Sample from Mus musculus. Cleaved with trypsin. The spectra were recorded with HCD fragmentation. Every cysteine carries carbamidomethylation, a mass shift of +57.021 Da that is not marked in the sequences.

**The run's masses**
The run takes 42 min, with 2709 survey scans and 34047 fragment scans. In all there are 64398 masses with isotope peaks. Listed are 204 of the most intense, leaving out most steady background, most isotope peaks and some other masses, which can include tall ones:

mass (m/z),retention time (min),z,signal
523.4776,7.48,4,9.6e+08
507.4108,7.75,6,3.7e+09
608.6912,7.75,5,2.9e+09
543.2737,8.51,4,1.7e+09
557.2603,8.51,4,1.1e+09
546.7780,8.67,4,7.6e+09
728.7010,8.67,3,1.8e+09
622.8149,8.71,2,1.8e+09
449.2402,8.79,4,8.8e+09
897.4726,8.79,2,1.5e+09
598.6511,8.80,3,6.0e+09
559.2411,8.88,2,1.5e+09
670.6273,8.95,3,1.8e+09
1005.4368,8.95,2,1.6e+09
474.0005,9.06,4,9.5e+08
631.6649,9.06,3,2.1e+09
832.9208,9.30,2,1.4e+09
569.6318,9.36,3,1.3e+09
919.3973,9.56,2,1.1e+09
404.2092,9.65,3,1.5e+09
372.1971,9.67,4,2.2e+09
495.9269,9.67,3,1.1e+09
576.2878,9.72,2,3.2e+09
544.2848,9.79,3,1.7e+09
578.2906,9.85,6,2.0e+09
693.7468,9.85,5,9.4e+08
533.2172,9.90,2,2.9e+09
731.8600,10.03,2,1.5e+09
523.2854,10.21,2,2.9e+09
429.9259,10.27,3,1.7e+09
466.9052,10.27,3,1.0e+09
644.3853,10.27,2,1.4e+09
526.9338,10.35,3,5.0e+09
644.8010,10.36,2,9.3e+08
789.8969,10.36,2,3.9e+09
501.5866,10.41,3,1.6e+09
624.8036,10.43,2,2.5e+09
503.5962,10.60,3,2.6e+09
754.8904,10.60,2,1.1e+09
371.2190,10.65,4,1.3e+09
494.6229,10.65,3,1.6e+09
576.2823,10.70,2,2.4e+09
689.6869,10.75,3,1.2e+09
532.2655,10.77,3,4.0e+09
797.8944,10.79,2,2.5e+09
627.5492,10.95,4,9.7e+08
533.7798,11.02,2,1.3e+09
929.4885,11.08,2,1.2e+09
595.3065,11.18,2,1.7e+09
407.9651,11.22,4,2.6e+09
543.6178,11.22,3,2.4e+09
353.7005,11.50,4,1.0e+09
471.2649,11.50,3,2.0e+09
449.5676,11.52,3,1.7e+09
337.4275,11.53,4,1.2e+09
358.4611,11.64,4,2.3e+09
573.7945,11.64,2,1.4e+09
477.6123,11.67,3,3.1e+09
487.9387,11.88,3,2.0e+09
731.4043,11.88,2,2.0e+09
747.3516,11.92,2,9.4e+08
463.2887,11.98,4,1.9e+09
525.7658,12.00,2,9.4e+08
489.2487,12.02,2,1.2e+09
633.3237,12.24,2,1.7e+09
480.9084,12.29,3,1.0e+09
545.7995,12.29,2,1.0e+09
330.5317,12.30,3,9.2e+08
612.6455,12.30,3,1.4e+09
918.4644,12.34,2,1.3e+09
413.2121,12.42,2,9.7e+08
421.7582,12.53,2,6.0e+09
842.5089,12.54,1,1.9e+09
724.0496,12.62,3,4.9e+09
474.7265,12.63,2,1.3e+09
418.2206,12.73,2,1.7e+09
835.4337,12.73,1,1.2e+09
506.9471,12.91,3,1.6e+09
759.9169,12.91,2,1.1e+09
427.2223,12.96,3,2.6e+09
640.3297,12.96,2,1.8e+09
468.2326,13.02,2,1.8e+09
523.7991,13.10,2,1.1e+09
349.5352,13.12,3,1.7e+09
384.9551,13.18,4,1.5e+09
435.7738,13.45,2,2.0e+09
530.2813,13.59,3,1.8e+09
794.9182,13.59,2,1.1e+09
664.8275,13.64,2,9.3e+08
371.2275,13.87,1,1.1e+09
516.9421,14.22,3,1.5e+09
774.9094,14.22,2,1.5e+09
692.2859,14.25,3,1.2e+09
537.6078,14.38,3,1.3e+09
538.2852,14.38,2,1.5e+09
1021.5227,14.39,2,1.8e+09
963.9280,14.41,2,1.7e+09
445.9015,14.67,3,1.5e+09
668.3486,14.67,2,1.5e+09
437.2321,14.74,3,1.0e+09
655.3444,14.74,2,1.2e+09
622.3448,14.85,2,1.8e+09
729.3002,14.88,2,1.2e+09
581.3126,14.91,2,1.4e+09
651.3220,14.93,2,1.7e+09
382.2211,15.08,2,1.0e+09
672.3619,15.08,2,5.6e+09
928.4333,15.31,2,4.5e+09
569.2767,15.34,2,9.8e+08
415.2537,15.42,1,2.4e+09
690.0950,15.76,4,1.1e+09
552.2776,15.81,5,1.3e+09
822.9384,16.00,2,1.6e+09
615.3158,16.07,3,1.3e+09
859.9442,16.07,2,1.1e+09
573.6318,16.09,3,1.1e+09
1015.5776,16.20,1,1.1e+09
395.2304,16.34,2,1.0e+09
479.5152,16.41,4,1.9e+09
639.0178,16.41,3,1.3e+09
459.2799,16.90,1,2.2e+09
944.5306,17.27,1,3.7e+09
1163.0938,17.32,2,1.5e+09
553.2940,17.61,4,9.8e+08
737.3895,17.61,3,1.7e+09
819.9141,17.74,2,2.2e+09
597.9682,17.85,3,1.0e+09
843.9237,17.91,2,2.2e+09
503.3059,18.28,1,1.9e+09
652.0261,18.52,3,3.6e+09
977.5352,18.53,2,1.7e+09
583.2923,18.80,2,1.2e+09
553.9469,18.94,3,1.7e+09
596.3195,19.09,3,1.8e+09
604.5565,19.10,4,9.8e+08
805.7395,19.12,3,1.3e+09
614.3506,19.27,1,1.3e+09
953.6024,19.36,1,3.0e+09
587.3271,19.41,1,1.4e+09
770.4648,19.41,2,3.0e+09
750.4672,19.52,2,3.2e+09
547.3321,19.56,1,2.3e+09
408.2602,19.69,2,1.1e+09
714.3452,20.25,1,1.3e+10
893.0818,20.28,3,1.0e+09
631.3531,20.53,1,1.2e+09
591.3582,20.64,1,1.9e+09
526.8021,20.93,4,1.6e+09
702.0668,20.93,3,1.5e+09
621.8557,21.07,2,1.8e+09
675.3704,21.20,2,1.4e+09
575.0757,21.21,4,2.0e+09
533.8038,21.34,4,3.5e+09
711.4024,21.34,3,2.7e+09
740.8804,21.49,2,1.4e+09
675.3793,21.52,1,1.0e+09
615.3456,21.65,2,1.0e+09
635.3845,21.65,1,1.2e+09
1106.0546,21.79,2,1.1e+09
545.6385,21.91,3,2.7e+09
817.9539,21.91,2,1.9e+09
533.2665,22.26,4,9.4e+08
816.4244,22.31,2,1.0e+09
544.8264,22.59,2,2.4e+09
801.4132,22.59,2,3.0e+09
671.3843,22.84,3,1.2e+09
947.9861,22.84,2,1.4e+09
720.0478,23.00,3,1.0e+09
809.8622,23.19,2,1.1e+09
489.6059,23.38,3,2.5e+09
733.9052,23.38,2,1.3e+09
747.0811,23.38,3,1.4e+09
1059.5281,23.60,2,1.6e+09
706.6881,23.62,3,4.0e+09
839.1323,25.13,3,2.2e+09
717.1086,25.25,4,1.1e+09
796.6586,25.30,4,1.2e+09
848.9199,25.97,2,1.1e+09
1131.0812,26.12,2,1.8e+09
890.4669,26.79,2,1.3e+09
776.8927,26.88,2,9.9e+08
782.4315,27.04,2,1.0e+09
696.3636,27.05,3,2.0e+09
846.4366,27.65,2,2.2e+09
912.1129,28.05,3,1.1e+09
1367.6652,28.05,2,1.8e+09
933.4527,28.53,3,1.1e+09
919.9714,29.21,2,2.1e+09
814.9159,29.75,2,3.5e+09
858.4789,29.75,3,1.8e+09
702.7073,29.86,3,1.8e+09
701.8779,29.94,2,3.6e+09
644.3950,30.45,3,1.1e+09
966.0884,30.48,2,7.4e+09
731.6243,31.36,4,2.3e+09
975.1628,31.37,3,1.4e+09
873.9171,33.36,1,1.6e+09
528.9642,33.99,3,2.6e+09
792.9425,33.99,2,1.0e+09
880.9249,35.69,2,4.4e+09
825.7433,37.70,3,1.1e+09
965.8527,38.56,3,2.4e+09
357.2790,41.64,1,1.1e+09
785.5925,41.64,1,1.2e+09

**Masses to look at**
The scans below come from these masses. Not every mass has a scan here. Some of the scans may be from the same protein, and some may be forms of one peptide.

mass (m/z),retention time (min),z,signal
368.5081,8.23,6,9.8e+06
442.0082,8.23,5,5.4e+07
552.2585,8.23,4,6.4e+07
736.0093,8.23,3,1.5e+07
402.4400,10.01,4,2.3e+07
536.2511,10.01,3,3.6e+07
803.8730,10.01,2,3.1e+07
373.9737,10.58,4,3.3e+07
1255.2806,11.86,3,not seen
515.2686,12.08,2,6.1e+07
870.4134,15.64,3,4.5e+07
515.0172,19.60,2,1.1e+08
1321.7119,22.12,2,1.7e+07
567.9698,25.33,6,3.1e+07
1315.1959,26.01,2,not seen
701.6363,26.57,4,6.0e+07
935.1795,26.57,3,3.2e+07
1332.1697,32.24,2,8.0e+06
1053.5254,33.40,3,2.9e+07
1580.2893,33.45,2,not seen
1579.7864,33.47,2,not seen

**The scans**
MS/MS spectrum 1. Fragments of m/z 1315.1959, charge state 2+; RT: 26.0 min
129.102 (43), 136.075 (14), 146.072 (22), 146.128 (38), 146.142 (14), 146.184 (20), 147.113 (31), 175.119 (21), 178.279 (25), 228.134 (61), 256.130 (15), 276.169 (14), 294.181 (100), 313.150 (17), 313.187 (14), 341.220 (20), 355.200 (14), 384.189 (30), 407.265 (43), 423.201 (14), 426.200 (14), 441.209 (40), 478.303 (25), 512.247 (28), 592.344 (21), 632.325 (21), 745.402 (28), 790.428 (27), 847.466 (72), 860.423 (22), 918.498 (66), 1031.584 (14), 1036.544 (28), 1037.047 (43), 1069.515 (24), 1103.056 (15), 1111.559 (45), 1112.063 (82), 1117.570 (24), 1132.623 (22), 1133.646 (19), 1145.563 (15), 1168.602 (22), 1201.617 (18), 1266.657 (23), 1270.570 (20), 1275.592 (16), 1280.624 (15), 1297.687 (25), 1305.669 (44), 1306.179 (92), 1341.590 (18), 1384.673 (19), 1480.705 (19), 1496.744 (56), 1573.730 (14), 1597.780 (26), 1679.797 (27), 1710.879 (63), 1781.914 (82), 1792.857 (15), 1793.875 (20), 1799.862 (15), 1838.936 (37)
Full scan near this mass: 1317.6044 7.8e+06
Interpreted peaks: [(147.11, "y1 +K"), (294.18, "y2 +F"), (407.27, "y3 +I"), (478.30, "y4 +A"), (592.34, "y5 +N"), (847.47, "y8 +GPT"), (918.50, "y9 +A"), (1031.58, "y10 +L"), (1132.62, "y11 +T"), (1036.54, "y19++"), (228.13, "b2 +IN"), (341.22, "b3 +I"), (1270.57, "b11"), (1496.74, "b13 +II"), (1597.78, "b14 +T"), (1710.88, "b15 +L"), (1781.91, "b16 +A"), (1838.94, "b17 +G"), (1111.56, "b21++"), (129.10, "y1-H2O"), (276.17, "y2-H2O"), (1103.06, "b21-NH3++"), (1305.67, "parent-H2O++"), (1306.18, "parent-NH3++"), (256.13, "int(GPT)"), (313.15, "int(PTN)"), (384.19, "int(PTNA)"), (1037.05, "y19++ iso1"), (1112.06, "b21++ iso1")]
Call: INISEGNCPERIITLAGPTNAIFK picked at isotope +1
Confidence: 99%
Source protein: Poly(rC)-binding protein 2 (Pcbp2, Q61990)

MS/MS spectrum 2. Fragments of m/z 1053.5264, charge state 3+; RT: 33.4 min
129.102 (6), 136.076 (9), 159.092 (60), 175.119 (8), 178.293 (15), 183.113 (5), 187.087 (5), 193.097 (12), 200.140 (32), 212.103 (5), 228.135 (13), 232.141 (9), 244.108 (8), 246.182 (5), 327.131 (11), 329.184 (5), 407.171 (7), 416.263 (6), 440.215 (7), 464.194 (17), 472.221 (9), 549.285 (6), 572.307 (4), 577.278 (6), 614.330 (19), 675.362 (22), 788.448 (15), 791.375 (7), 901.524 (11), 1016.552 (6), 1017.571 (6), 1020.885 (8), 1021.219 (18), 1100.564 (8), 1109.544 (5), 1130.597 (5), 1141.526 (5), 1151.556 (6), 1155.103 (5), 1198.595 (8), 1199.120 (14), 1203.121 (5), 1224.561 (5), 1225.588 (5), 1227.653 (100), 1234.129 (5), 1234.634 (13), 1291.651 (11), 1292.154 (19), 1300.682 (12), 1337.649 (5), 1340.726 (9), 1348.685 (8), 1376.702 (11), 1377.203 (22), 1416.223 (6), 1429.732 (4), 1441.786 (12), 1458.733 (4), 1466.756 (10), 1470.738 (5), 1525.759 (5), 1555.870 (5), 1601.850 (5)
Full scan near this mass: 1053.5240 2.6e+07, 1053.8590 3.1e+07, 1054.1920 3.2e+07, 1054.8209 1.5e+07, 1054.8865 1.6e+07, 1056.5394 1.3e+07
Interpreted peaks: [(175.12, "y1 +R"), (232.14, "y2 +G"), (675.36, "y6"), (788.45, "y7 +I"), (901.52, "y8 +L"), (1016.55, "y9 +D"), (1130.60, "y10 +N"), (1227.65, "y11 +P"), (614.33, "y11++"), (1340.73, "y12 +I"), (1441.79, "y13 +T"), (1155.10, "y21++"), (1234.13, "y23++ +AS"), (1291.65, "y24++ +D"), (1376.70, "y26++ +GL"), (407.17, "b3 +GYW"), (464.19, "b4 +G"), (577.28, "b5 +L"), (193.10, "a2"), (549.29, "a5"), (212.10, "int(PN)"), (244.11, "int(WG)"), (327.13, "int(PND)"), (440.22, "int(IPND)"), (472.22, "int(WGLD)"), (136.08, "immonium Y"), (159.09, "immonium W"), (1292.15, "y24++ iso1"), (1377.20, "y26++ iso1")]
Call: GYWGLDASAQTTSHELTIPNDLIGCIIGR
Confidence: 99%
Source protein: a variant or close relative of Poly(rC)-binding protein 2 (Pcbp2, Q61990)
Probable second peptide in the scan: NITGSSPVADFSAIKELDTLNNEIVDLQR [z=3] - b2 228.14, b3 329.18, y3 416.26, y9 1100.56, y12 1429.73

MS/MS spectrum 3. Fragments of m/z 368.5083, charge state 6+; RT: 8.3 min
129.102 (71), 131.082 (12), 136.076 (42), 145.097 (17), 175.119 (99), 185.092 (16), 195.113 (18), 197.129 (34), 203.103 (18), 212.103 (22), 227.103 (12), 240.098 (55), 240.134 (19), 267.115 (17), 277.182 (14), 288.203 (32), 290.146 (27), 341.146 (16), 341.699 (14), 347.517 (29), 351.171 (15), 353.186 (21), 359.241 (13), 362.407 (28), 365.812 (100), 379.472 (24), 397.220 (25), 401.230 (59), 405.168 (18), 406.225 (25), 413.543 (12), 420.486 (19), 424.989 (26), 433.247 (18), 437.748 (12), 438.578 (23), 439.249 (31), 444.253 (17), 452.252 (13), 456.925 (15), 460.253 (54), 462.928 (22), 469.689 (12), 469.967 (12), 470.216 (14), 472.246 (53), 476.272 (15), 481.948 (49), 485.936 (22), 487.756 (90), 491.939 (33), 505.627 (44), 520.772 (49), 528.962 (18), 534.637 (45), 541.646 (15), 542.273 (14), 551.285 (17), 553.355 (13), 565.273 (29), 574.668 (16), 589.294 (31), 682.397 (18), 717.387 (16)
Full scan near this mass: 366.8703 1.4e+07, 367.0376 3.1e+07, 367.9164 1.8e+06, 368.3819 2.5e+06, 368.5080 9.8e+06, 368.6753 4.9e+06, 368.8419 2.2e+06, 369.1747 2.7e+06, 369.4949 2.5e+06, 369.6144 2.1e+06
Interpreted peaks: [(175.12, "y1 +R"), (290.15, "y2 +D"), (460.25, "y4 +GL"), (589.29, "y5 +E"), (717.39, "y6 +K"), (472.25, "y8++ +PE"), (520.77, "y9++ +P"), (347.52, "y9+++")]
Call: VTEMRDHCHPPEKEGLDR
Confidence: 90%
Source protein: FLYWCH-type zinc finger-containing protein 1 (Flywch1, Q8CI03)

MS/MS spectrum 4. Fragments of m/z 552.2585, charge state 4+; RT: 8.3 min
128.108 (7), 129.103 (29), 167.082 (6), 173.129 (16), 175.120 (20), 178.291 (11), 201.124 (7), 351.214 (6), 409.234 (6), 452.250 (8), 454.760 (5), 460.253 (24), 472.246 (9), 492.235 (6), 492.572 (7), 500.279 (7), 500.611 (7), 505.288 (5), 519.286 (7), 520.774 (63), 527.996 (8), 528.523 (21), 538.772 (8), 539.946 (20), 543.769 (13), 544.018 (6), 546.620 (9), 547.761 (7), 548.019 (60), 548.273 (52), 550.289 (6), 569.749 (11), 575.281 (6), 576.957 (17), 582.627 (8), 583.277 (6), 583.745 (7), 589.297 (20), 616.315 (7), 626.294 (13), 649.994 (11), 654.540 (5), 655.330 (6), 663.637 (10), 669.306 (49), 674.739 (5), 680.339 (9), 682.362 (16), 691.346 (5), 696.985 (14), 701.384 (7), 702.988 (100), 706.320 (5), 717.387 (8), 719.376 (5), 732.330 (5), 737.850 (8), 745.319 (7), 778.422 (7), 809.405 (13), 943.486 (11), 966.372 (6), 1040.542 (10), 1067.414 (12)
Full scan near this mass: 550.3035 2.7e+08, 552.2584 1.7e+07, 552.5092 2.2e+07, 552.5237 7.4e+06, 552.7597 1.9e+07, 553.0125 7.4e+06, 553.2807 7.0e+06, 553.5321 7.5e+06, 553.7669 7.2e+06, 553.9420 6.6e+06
Same neutral mass as scan 3, at another charge and at about the same time. The peaks in common include that scan's y1, y4, y5, y6, y8++ and y9++.
Interpreted peaks: [(175.12, "y1 +R"), (460.25, "y4 +GLD"), (589.30, "y5 +E"), (717.39, "y6 +K"), (943.49, "y8 +PE"), (472.25, "y8++"), (1040.54, "y9 +P"), (520.77, "y9++"), (737.85, "y12++ +HCH"), (492.24, "y12+++"), (626.29, "y15+++ +MRD"), (702.99, "y17+++ +TE"), (201.12, "b2 +VT"), (732.33, "b6"), (583.75, "b9++ +HCH"), (745.32, "b12++ +PPE"), (173.13, "a2"), (547.76, "parent-H2O++++"), (452.25, "int(PPEK)"), (492.57, "y12+++ iso1")]
Call: VTEMRDHCHPPEKEGLDR
Confidence: 99%
Source protein: FLYWCH-type zinc finger-containing protein 1 (Flywch1, Q8CI03)

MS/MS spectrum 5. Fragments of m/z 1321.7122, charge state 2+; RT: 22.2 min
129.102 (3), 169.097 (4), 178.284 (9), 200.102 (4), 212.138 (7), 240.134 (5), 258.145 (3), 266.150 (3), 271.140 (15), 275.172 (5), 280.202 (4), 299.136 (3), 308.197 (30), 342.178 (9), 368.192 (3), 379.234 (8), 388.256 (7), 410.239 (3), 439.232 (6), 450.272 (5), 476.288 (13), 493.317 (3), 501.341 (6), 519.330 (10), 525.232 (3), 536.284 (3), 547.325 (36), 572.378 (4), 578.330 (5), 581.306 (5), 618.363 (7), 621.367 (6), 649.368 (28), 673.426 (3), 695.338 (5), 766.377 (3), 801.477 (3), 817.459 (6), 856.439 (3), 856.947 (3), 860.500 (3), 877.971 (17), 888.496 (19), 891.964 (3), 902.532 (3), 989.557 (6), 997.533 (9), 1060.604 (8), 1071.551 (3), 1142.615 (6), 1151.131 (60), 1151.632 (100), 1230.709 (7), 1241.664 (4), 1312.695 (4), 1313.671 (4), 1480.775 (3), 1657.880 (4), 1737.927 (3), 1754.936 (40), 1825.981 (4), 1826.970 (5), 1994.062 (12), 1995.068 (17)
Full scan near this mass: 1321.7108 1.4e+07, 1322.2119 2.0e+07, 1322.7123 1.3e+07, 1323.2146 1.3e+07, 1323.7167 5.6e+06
Interpreted peaks: [(275.17, "y2 +QK"), (388.26, "y3 +L"), (501.34, "y4 +L"), (572.38, "y5 +A"), (673.43, "y6 +T"), (902.53, "y8 +TQ"), (989.56, "y9 +S"), (1060.60, "y10 +A"), (1230.71, "y12 +AV"), (1657.88, "y16"), (1754.94, "y17 +P"), (877.97, "y17++"), (1825.98, "y18 +A"), (1994.06, "y20 +PA"), (997.53, "y20++"), (1151.13, "y23++ +PPL"), (271.14, "b3 +AAQ"), (342.18, "b4 +A"), (439.23, "b5 +P"), (536.28, "b6 +P"), (649.37, "b7 +L"), (817.46, "b9 +PA"), (888.50, "b10 +A"), (129.10, "y1-H2O"), (258.15, "y2-NH3"), (1142.62, "y23-NH3++"), (1241.66, "y25-H2O++"), (860.50, "a10"), (169.10, "int(AP)"), (200.10, "int(AQ)"), (240.13, "int(PAA)"), (266.15, "int(APP)"), (308.20, "int(PPL)"), (368.19, "int(AQAP)"), (379.23, "int(APPL)"), (450.27, "int(PLPAA)"), (476.29, "int(PPLPA)"), (525.23, "int(PPNTD)"), (547.33, "int(PPLPAA)"), (1151.63, "y23++ iso1"), (1826.97, "y18 iso1"), (1995.07, "y20 iso1")]
Call: AAQAPPLPAAPPNTDAVASTQTALLQK
Confidence: 99%
Source protein: Protein ZNRD2 (Znrd2, P56873)

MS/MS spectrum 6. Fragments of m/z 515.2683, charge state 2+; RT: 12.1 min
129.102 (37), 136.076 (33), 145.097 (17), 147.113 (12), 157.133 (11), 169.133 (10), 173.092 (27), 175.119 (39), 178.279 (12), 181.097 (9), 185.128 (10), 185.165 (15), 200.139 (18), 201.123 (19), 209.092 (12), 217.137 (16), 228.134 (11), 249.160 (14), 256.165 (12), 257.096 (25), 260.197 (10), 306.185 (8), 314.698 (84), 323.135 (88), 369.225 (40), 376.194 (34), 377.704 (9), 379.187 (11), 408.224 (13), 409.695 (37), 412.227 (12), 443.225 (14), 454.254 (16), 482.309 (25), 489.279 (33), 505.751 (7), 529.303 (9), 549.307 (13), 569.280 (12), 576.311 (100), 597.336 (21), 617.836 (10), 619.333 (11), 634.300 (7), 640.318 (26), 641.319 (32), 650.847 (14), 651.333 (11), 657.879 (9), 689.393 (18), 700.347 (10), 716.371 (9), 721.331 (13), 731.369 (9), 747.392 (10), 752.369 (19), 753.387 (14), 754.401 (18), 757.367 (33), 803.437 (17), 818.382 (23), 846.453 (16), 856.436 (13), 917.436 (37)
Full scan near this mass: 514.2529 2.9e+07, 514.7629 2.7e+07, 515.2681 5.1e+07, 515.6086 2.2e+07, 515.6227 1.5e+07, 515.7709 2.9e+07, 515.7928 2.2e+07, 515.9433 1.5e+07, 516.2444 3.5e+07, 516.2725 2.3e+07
Interpreted peaks: [(175.12, "y1 +R"), (376.19, "y3 +SN"), (489.28, "y4 +L"), (576.31, "y5 +S"), (689.39, "y6 +L"), (803.44, "y7 +N"), (209.09, "b2-H2O"), (323.14, "b3-H2O")]
Call: EPNLSLSNR
Confidence: 99%
Source protein: Piwi-like protein 1 (Piwil1, Q9JMB7)

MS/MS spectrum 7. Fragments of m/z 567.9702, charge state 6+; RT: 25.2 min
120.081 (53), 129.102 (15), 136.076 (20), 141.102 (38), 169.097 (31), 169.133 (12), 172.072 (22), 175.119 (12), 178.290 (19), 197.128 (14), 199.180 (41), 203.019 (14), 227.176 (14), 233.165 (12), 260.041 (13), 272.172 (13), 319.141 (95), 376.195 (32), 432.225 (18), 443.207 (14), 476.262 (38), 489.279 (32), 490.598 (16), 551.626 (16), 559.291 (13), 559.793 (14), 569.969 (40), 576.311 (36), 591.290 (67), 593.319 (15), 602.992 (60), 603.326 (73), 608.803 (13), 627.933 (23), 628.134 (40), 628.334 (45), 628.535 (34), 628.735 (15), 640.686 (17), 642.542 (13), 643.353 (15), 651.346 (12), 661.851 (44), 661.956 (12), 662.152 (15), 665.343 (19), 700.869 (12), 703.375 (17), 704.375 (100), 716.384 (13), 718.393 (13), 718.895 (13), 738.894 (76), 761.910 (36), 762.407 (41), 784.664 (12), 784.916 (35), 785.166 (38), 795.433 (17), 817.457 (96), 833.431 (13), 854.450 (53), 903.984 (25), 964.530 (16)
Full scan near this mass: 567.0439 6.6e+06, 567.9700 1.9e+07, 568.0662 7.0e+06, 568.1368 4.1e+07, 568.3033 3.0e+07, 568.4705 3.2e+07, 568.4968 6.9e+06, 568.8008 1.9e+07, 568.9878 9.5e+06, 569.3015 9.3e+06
Relative to scan 6, this peptide measures about 2373.26 Da heavier. The peaks in common include scan 6's y1, y3, y4 and y5.
Interpreted peaks: [(175.12, "y1 +R"), (376.20, "y3 +SN"), (489.28, "y4 +L"), (576.31, "y5 +S"), (593.32, "y10++"), (661.85, "y11++ +H"), (718.39, "y12++ +I"), (761.91, "y13++ +S"), (854.45, "y15++ +GQ"), (569.97, "y15+++"), (903.98, "y16++ +V"), (602.99, "y16+++"), (640.69, "y17+++ +L"), (197.13, "b2 +VP"), (169.13, "a2"), (120.08, "immonium F"), (136.08, "immonium Y"), (603.33, "y16+++ iso1"), (718.90, "y12++ iso1"), (762.41, "y13++ iso1")]
Call: VPAPCQYAHKLAFLVGQSIHREPNLSLSNR
Confidence: 90%
Source protein: Piwi-like protein 1 (Piwil1, Q9JMB7)

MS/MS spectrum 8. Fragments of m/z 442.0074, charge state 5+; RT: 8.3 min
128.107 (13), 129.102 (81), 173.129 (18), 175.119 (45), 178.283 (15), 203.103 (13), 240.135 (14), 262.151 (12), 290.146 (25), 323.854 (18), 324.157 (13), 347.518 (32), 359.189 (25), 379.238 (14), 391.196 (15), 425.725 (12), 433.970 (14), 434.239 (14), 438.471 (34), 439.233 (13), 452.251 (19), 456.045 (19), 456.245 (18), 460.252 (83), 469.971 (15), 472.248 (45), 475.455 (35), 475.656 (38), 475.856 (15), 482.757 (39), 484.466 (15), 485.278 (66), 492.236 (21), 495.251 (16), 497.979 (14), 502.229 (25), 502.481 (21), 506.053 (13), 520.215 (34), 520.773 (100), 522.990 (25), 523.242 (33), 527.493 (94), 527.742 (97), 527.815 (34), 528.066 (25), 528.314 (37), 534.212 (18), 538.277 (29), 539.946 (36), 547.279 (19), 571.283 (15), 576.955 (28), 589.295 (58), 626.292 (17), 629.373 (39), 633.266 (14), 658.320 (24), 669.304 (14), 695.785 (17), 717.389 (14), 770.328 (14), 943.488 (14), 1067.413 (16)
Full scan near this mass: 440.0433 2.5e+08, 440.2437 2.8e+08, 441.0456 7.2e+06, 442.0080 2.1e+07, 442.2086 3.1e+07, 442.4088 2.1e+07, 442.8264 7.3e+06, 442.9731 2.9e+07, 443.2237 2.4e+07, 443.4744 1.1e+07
Same neutral mass as scan 4, in a different charge state and at about the same time. Recurring here: scan 4's y4, y5, y6, y8, y8++, y9++, y12+++ and y15+++.
Interpreted peaks: [(175.12, "y1 +R"), (290.15, "y2 +D"), (460.25, "y4 +GL"), (589.30, "y5 +E"), (717.39, "y6 +K"), (943.49, "y8 +PE"), (472.25, "y8++"), (520.77, "y9++ +P"), (347.52, "y9+++"), (492.24, "y12+++ +HCH"), (626.29, "y15+++ +MRD"), (669.30, "y16+++ +E"), (571.28, "y5-H2O"), (173.13, "a2"), (324.16, "int(PPE)"), (452.25, "int(PPEK)")]
Call: VTEMRDHCHPPEKEGLDR
Confidence: 99%
Source protein: FLYWCH-type zinc finger-containing protein 1 (Flywch1, Q8CI03)

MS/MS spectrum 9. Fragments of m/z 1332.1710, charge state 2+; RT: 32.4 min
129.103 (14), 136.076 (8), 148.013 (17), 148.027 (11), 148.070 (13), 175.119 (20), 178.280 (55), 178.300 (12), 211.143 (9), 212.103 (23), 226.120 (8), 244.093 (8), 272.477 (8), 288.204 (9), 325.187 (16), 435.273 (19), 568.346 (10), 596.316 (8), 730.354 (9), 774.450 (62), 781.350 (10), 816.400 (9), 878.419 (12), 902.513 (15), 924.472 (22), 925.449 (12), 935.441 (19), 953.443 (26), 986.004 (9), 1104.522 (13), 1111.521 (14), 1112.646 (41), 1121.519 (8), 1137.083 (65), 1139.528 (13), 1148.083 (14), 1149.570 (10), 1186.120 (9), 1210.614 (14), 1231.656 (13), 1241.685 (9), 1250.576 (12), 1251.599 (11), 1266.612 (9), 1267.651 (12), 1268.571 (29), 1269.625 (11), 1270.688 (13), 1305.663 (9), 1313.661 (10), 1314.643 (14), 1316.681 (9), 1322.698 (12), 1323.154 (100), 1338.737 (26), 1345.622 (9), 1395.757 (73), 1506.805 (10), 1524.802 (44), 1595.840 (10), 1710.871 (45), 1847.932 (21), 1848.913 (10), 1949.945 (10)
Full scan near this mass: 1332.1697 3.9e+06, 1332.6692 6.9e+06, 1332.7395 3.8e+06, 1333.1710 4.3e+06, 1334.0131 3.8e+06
Interpreted peaks: [(175.12, "y1 +R"), (288.20, "y2 +L"), (435.27, "y3 +F"), (774.45, "y6 +PLE"), (902.51, "y7 +Q"), (1112.65, "y9 +PL"), (1241.69, "y10 +E"), (1338.74, "y11 +P"), (1395.76, "y12 +G"), (1524.80, "y13 +E"), (1710.87, "y14 +W"), (1847.93, "y15 +H"), (924.47, "y15++"), (1137.08, "y19++"), (1210.61, "y20++ +F"), (1267.65, "y21++ +N"), (244.09, "b2 +EN"), (816.40, "b7"), (953.44, "b8 +H"), (1139.53, "b9 +W"), (1268.57, "b10 +E"), (1506.81, "y13-H2O"), (935.44, "b8-H2O"), (1121.52, "b9-H2O"), (1250.58, "b10-H2O"), (925.45, "a8"), (1323.15, "parent-H2O++"), (211.14, "int(PL)"), (212.10, "int(PN)"), (226.12, "int(QP)"), (325.19, "int(PNL)")]
Call: ENFPNLTHWEGPEPLQPLEFLR
Confidence: 99%
Source protein: FLYWCH-type zinc finger-containing protein 1 (Flywch1, Q8CI03)

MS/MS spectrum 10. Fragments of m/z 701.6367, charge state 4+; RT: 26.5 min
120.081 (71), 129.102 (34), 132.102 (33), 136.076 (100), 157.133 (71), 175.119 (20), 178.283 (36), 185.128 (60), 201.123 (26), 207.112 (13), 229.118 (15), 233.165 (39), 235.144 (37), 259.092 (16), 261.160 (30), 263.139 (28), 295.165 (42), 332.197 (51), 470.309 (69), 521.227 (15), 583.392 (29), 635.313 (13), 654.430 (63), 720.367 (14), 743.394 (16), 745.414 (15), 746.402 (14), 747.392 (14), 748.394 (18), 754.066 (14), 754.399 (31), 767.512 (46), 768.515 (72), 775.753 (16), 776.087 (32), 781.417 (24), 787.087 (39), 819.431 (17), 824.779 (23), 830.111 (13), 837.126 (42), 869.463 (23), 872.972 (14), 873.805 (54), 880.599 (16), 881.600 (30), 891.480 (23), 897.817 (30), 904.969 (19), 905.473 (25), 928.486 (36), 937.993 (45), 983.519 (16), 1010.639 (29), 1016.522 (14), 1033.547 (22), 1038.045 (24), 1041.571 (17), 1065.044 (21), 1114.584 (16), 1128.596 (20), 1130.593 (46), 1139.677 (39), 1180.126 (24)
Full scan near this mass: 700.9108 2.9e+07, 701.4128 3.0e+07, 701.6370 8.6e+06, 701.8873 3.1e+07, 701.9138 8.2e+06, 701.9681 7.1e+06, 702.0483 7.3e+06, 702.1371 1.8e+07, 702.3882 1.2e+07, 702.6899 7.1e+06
Interpreted peaks: [(132.10, "y1 +L"), (295.17, "y2 +Y"), (928.49, "y7"), (1041.57, "y8 +L"), (1128.60, "y9 +S"), (869.46, "y14++"), (937.99, "y15++ +H"), (1038.05, "y17++ +SI"), (1130.59, "y19++ +GQ"), (754.07, "y19+++"), (1180.13, "y20++ +V"), (787.09, "y20+++"), (824.78, "y21+++ +L"), (873.81, "y22+++ +F"), (185.13, "b2 +LA"), (332.20, "b3 +F"), (837.13, "b22+++"), (891.48, "b23+++ +Y"), (872.97, "b16-H2O++"), (157.13, "a2"), (201.12, "int(SI)"), (233.17, "int(FL-CO)"), (261.16, "int(FL)"), (120.08, "immonium F"), (136.08, "immonium Y"), (754.40, "y19+++ iso1")]
Call: LAFLVGQSIHREPNLSLSNRLYYL
Confidence: 99%
Source protein: Piwi-like protein 1 (Piwil1, Q9JMB7)

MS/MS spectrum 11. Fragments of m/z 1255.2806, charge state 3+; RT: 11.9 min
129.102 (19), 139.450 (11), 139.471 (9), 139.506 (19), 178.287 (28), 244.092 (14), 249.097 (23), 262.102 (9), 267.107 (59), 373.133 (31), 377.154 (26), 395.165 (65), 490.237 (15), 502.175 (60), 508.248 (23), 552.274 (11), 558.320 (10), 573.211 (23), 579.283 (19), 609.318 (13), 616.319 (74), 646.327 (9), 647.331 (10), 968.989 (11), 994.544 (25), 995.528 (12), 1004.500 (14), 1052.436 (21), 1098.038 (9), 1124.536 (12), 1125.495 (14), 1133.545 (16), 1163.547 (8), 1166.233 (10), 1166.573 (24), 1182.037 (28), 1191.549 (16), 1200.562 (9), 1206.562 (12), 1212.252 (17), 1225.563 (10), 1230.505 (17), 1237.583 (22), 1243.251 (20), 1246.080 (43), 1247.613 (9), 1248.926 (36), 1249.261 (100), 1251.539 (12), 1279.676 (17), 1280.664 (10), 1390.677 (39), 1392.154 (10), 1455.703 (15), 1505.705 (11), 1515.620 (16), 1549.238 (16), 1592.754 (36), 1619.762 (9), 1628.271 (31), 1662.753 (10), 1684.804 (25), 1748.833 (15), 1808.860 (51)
Interpreted peaks: [(1098.04, "y21++"), (1390.68, "y27++"), (1505.71, "y29++ +TE"), (1549.24, "y30++ +S"), (1592.75, "y31++ +S"), (1628.27, "y32++ +A"), (1684.80, "y33++ +L"), (1748.83, "y34++ +Q"), (1166.23, "y34+++"), (267.11, "b2 +EH"), (395.17, "b3 +Q"), (508.25, "b4 +L"), (579.28, "b5 +A"), (1808.86, "b35++"), (129.10, "y1-H2O"), (1125.50, "y11-NH3"), (1619.76, "y32-NH3++"), (249.10, "b2-H2O"), (377.15, "b3-H2O"), (490.24, "b4-H2O"), (1248.93, "parent-H2O+++"), (1249.26, "parent-NH3+++"), (244.09, "int(SSS-H2O)"), (262.10, "int(SSS)"), (1166.57, "y34+++ iso1")]
Call: EHQLASSTEPASSSRPPSQPPVPRPEHCEGAAAGLK picked at isotope +1
Confidence: 60%
Runners-up: something unlisted, probability 40%
Source protein: Protein ZNRD2 (Znrd2, P56873), if the peptide is right

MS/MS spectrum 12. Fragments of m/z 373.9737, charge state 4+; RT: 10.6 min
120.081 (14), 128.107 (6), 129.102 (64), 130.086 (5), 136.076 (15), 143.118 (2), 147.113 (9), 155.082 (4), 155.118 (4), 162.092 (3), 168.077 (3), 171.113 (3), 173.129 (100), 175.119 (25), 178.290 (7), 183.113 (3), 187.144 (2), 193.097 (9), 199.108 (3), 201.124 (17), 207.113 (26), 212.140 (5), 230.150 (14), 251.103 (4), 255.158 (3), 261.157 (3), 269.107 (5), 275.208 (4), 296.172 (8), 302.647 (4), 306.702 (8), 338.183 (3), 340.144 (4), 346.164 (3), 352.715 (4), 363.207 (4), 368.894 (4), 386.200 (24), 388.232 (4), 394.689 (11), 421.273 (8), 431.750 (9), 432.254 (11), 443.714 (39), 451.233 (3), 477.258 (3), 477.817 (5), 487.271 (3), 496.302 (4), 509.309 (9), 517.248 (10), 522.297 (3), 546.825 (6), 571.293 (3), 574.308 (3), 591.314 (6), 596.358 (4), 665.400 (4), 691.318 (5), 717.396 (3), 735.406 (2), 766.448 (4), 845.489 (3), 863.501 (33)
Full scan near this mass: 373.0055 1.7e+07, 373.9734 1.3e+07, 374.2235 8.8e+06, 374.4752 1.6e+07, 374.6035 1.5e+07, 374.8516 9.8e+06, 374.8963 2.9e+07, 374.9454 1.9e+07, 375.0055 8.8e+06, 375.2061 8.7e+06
Interpreted peaks: [(147.11, "y1 +K"), (275.21, "y2 +K"), (509.31, "y4 +SF"), (255.16, "y4++"), (665.40, "y6 +GV"), (766.45, "y7 +T"), (863.50, "y8 +P"), (432.25, "y8++"), (496.30, "y9++ +K"), (546.83, "y10++ +T"), (596.36, "y11++ +V"), (201.12, "b2 +TV"), (129.10, "y1-H2O"), (130.09, "y1-NH3"), (845.49, "y8-H2O"), (183.11, "b2-H2O"), (173.13, "a2"), (120.08, "immonium F")]
Call: TVTVTKPTGVSFKK
Confidence: 99%
Source protein: CCR4-NOT transcription complex subunit 1 (Cnot1, Q6ZQ08)

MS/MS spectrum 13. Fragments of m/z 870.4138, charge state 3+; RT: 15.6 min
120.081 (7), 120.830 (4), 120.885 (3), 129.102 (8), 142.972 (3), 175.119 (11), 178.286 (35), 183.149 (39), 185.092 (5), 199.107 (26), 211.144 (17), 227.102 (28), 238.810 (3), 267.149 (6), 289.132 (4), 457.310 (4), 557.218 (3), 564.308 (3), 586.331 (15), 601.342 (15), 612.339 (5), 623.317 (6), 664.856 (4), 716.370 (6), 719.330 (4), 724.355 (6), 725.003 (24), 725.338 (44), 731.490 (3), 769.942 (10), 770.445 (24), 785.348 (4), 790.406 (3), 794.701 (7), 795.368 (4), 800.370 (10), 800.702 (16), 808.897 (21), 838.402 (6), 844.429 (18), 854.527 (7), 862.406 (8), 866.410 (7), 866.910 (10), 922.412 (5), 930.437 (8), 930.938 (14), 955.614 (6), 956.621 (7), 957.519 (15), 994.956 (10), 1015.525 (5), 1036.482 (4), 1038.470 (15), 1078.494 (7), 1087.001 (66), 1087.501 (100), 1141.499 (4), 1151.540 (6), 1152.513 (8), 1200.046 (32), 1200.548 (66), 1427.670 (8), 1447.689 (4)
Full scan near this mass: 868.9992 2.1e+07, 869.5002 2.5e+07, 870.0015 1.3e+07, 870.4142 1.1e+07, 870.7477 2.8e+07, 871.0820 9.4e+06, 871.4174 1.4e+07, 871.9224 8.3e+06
Interpreted peaks: [(175.12, "y1 +R"), (586.33, "y6"), (564.31, "y11++"), (808.90, "y15++"), (866.41, "y16++ +D"), (930.44, "y17++ +Q"), (994.96, "y18++ +E"), (1038.47, "y19++ +S"), (1087.00, "y20++ +P"), (1200.05, "y22++ +PE"), (211.14, "b2 +PL"), (800.37, "y15-NH3++"), (1078.49, "y20-NH3++"), (183.15, "a2"), (557.22, "int(PSEQD)"), (866.91, "y16++ iso1"), (930.94, "y17++ iso1"), (1087.50, "y20++ iso1"), (1200.55, "y22++ iso1")]
Call: PLPEPSEQDCESLRAGQEPSVGAR
Confidence: 90%
Source protein: FLYWCH-type zinc finger-containing protein 1 (Flywch1, Q8CI03)

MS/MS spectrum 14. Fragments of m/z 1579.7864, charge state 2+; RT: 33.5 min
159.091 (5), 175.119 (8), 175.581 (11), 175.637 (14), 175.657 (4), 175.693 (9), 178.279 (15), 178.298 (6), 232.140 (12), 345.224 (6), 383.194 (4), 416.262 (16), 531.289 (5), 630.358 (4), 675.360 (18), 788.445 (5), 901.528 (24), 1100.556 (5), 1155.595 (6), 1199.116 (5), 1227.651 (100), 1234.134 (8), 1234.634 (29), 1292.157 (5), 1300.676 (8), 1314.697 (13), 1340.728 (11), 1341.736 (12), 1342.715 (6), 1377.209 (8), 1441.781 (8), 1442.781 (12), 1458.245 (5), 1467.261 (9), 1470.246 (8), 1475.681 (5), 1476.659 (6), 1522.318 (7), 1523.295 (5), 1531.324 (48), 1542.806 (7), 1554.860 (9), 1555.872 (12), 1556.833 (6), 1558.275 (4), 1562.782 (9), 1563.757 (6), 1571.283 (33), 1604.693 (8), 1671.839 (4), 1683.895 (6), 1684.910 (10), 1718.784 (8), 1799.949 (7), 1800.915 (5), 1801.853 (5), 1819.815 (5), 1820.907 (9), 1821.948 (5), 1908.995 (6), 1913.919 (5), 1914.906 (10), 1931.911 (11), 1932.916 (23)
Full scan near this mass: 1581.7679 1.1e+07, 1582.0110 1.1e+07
The same neutral mass as scan 2, at another charge and at about the same time. Shared peaks include scan 2's y2, y6, y7, y8, y11, y12, y13 and y23++.
Interpreted peaks: [(175.12, "y1 +R"), (232.14, "y2 +G"), (345.22, "y3 +I"), (675.36, "y6 +GCI"), (788.45, "y7 +I"), (901.53, "y8 +L"), (1227.65, "y11 +PND"), (1340.73, "y12 +I"), (1441.78, "y13 +T"), (1554.86, "y14 +L"), (1683.90, "y15 +E"), (1234.13, "y23++"), (1604.69, "b15"), (1931.91, "b18 +LTI"), (159.09, "immonium W"), (1341.74, "y12 iso1"), (1442.78, "y13 iso1"), (1555.87, "y14 iso1"), (1684.91, "y15 iso1"), (1932.92, "b18 iso1")]
Call: GYWGLDASAQTTSHELTIPNDLIGCIIGR
Confidence: 90%
Source protein: a variant or close relative of Poly(rC)-binding protein 2 (Pcbp2, Q61990)

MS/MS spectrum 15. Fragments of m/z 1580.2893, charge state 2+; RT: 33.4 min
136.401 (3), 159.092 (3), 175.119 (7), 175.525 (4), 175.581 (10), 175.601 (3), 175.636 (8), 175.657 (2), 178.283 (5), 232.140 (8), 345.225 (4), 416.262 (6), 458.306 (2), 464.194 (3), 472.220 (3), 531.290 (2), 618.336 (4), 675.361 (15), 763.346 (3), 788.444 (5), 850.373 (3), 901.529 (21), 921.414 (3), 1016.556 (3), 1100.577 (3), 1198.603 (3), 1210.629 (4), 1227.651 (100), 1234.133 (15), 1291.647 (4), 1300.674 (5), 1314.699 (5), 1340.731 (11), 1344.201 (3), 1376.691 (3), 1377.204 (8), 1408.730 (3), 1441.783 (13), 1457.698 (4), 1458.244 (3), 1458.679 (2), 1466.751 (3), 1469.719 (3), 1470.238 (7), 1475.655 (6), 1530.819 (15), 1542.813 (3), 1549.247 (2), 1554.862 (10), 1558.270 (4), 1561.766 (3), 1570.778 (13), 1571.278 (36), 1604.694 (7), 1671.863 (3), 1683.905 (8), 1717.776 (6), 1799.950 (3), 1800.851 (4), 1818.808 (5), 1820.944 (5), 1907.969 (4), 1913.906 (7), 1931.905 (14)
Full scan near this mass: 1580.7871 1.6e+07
Interpreted peaks: [(175.12, "y1 +R"), (232.14, "y2 +G"), (345.23, "y3 +I"), (458.31, "y4 +I"), (618.34, "y5 +C"), (675.36, "y6 +G"), (788.44, "y7 +I"), (901.53, "y8 +L"), (1016.56, "y9 +D"), (1227.65, "y11 +PN"), (1340.73, "y12 +I"), (1441.78, "y13 +T"), (1554.86, "y14 +L"), (1683.91, "y15 +E"), (1820.94, "y16 +H"), (1198.60, "y22++"), (1234.13, "y23++ +A"), (1291.65, "y24++ +D"), (1376.69, "y26++ +GL"), (464.19, "b4"), (763.35, "b7 +LDA"), (850.37, "b8 +S"), (921.41, "b9 +A"), (1475.66, "b14"), (1604.69, "b15 +E"), (1717.78, "b16 +L"), (1818.81, "b17 +T"), (1931.91, "b18 +I"), (1210.63, "y11-NH3"), (1913.91, "b18-H2O"), (1570.78, "parent-H2O++"), (1571.28, "parent-NH3++"), (472.22, "int(WGLD)"), (159.09, "immonium W"), (1377.20, "y26++ iso1")]
Call: GYWGLDASAQTTSHELTIPNDLIGCIIGR picked at isotope +1
Confidence: 99%
Source protein: a variant or close relative of Poly(rC)-binding protein 2 (Pcbp2, Q61990)

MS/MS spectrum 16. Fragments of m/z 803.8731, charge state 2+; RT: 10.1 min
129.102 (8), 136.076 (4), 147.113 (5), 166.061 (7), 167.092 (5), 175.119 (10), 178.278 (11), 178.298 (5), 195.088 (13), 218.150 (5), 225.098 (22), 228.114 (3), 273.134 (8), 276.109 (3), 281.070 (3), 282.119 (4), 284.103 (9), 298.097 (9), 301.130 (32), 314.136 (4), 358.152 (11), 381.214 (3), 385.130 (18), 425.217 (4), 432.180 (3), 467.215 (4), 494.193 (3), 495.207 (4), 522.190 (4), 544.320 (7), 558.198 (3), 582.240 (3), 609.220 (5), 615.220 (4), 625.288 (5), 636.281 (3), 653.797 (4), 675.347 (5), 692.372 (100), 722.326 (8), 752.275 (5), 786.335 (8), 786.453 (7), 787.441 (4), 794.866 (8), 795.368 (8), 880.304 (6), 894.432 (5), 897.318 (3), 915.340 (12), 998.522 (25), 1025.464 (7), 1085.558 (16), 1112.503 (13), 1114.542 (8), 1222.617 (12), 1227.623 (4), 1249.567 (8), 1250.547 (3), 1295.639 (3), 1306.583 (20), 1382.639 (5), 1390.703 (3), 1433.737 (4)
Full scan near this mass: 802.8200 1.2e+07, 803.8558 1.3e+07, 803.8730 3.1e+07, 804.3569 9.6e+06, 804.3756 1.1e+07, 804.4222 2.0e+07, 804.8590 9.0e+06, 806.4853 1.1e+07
Interpreted peaks: [(175.12, "y1 +R"), (544.32, "y5"), (786.45, "y7 +IE"), (998.52, "y9 +PD"), (1085.56, "y10 +S"), (1222.62, "y11 +H"), (1382.64, "y12 +C"), (225.10, "b2 +SH"), (385.13, "b3 +C"), (522.19, "b4 +H"), (609.22, "b5 +S"), (494.19, "a4"), (794.87, "parent-H2O++"), (795.37, "parent-H2O++ iso1")]
Call: SHCHSPDIEGLQAR
Confidence: 99%
Source protein: FLYWCH-type zinc finger-containing protein 1 (Flywch1, Q8CI03)
Probable second peptide in the scan: YHGHSMSDPGISYR [z=2] - b2 301.13, b3 358.15, y3 425.22, b4 495.21, b5 582.24, y6 692.37, y8 894.43, b8 915.34, y10 1112.50, y11 1249.57, y12 1306.58

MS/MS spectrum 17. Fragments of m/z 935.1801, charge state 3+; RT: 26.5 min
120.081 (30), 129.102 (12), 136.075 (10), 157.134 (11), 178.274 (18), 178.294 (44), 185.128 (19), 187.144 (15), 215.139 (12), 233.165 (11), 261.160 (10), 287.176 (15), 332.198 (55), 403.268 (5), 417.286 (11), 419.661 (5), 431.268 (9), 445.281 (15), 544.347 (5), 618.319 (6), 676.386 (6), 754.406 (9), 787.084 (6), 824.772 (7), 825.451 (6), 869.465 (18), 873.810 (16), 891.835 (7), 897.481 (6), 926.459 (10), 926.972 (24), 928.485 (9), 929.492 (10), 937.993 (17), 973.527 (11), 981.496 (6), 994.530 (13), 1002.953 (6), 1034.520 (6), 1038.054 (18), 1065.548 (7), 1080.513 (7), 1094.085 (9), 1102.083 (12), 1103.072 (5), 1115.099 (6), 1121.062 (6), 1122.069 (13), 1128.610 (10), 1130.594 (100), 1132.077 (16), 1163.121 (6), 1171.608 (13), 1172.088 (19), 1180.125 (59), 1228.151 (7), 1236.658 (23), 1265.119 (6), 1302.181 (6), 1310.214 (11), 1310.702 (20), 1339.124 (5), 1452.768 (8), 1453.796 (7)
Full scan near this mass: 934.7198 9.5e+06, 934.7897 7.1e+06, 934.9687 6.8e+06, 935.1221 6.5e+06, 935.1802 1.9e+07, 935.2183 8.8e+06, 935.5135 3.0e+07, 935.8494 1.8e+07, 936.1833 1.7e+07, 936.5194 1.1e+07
The same neutral mass as scan 10, at another charge and at about the same time. Recurring here: that scan's y7, y9, y14++, y15++, y17++, y19++, y20++ and y22+++.
Interpreted peaks: [(928.49, "y7"), (1128.61, "y9 +SL"), (1452.77, "y12 +PNL"), (869.47, "y14++ +RE"), (937.99, "y15++ +H"), (994.53, "y16++ +I"), (1038.05, "y17++ +S"), (1102.08, "y18++ +Q"), (1130.59, "y19++ +G"), (1180.13, "y20++ +V"), (1236.66, "y21++ +L"), (1310.21, "y22++ +F"), (873.81, "y22+++"), (897.48, "y23+++ +A"), (185.13, "b2 +LA"), (332.20, "b3 +F"), (445.28, "b4 +L"), (544.35, "b5 +V"), (1122.07, "y19-NH3++"), (1171.61, "y20-NH3++"), (1228.15, "y21-NH3++"), (973.53, "b18-NH3++"), (157.13, "a2"), (417.29, "a4"), (929.49, "parent-NH3+++"), (233.17, "int(FL-CO)"), (261.16, "int(FL)"), (120.08, "immonium F"), (136.08, "immonium Y")]
Call: LAFLVGQSIHREPNLSLSNRLYYL
Confidence: 99%
Source protein: Piwi-like protein 1 (Piwil1, Q9JMB7)

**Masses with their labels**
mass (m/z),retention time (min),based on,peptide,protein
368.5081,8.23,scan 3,VTEMRDHCHPPEKEGLDR,Flywch1
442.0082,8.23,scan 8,VTEMRDHCHPPEKEGLDR,Flywch1
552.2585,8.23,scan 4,VTEMRDHCHPPEKEGLDR,Flywch1
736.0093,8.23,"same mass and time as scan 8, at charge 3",VTEMRDHCHPPEKEGLDR,Flywch1
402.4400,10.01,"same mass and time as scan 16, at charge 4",SHCHSPDIEGLQAR,Flywch1
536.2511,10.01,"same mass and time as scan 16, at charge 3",SHCHSPDIEGLQAR,Flywch1
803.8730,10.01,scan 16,SHCHSPDIEGLQAR,Flywch1
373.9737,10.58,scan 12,TVTVTKPTGVSFKK,Cnot1
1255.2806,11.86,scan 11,EHQLASSTEPASSSRPPSQPPVPRPEHCEGAAAGLK picked at isotope +1 (uncertain),"Znrd2, if the peptide is right"
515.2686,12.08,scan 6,EPNLSLSNR,Piwil1
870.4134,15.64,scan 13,PLPEPSEQDCESLRAGQEPSVGAR,Flywch1
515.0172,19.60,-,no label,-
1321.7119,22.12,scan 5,AAQAPPLPAAPPNTDAVASTQTALLQK,Znrd2
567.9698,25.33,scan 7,VPAPCQYAHKLAFLVGQSIHREPNLSLSNR,Piwil1
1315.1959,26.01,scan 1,INISEGNCPERIITLAGPTNAIFK picked at isotope +1,Pcbp2
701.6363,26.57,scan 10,LAFLVGQSIHREPNLSLSNRLYYL,Piwil1
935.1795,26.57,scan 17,LAFLVGQSIHREPNLSLSNRLYYL,Piwil1
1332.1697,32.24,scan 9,ENFPNLTHWEGPEPLQPLEFLR,Flywch1
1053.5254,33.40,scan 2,GYWGLDASAQTTSHELTIPNDLIGCIIGR,a variant or close relative of Pcbp2
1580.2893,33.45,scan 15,GYWGLDASAQTTSHELTIPNDLIGCIIGR picked at isotope +1,a variant or close relative of Pcbp2
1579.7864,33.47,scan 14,GYWGLDASAQTTSHELTIPNDLIGCIIGR,a variant or close relative of Pcbp2

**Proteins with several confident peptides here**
- Scans 1, 2, 14 and 15: 2 peptides of Poly(rC)-binding protein 2 (Pcbp2, Q61990) or of its close relatives.
- Scans 3, 4, 8, 9, 13 and 16: 4 peptides of FLYWCH-type zinc finger-containing protein 1 (Flywch1, Q8CI03). These scans cover residues 2-25, 142-159, 290-303 and 562-583 of its 673 residues.
- Scans 6, 7, 10 and 17: 3 peptides of Piwi-like protein 1 (Piwil1, Q9JMB7). These scans cover residues 829-862 of its 862 residues.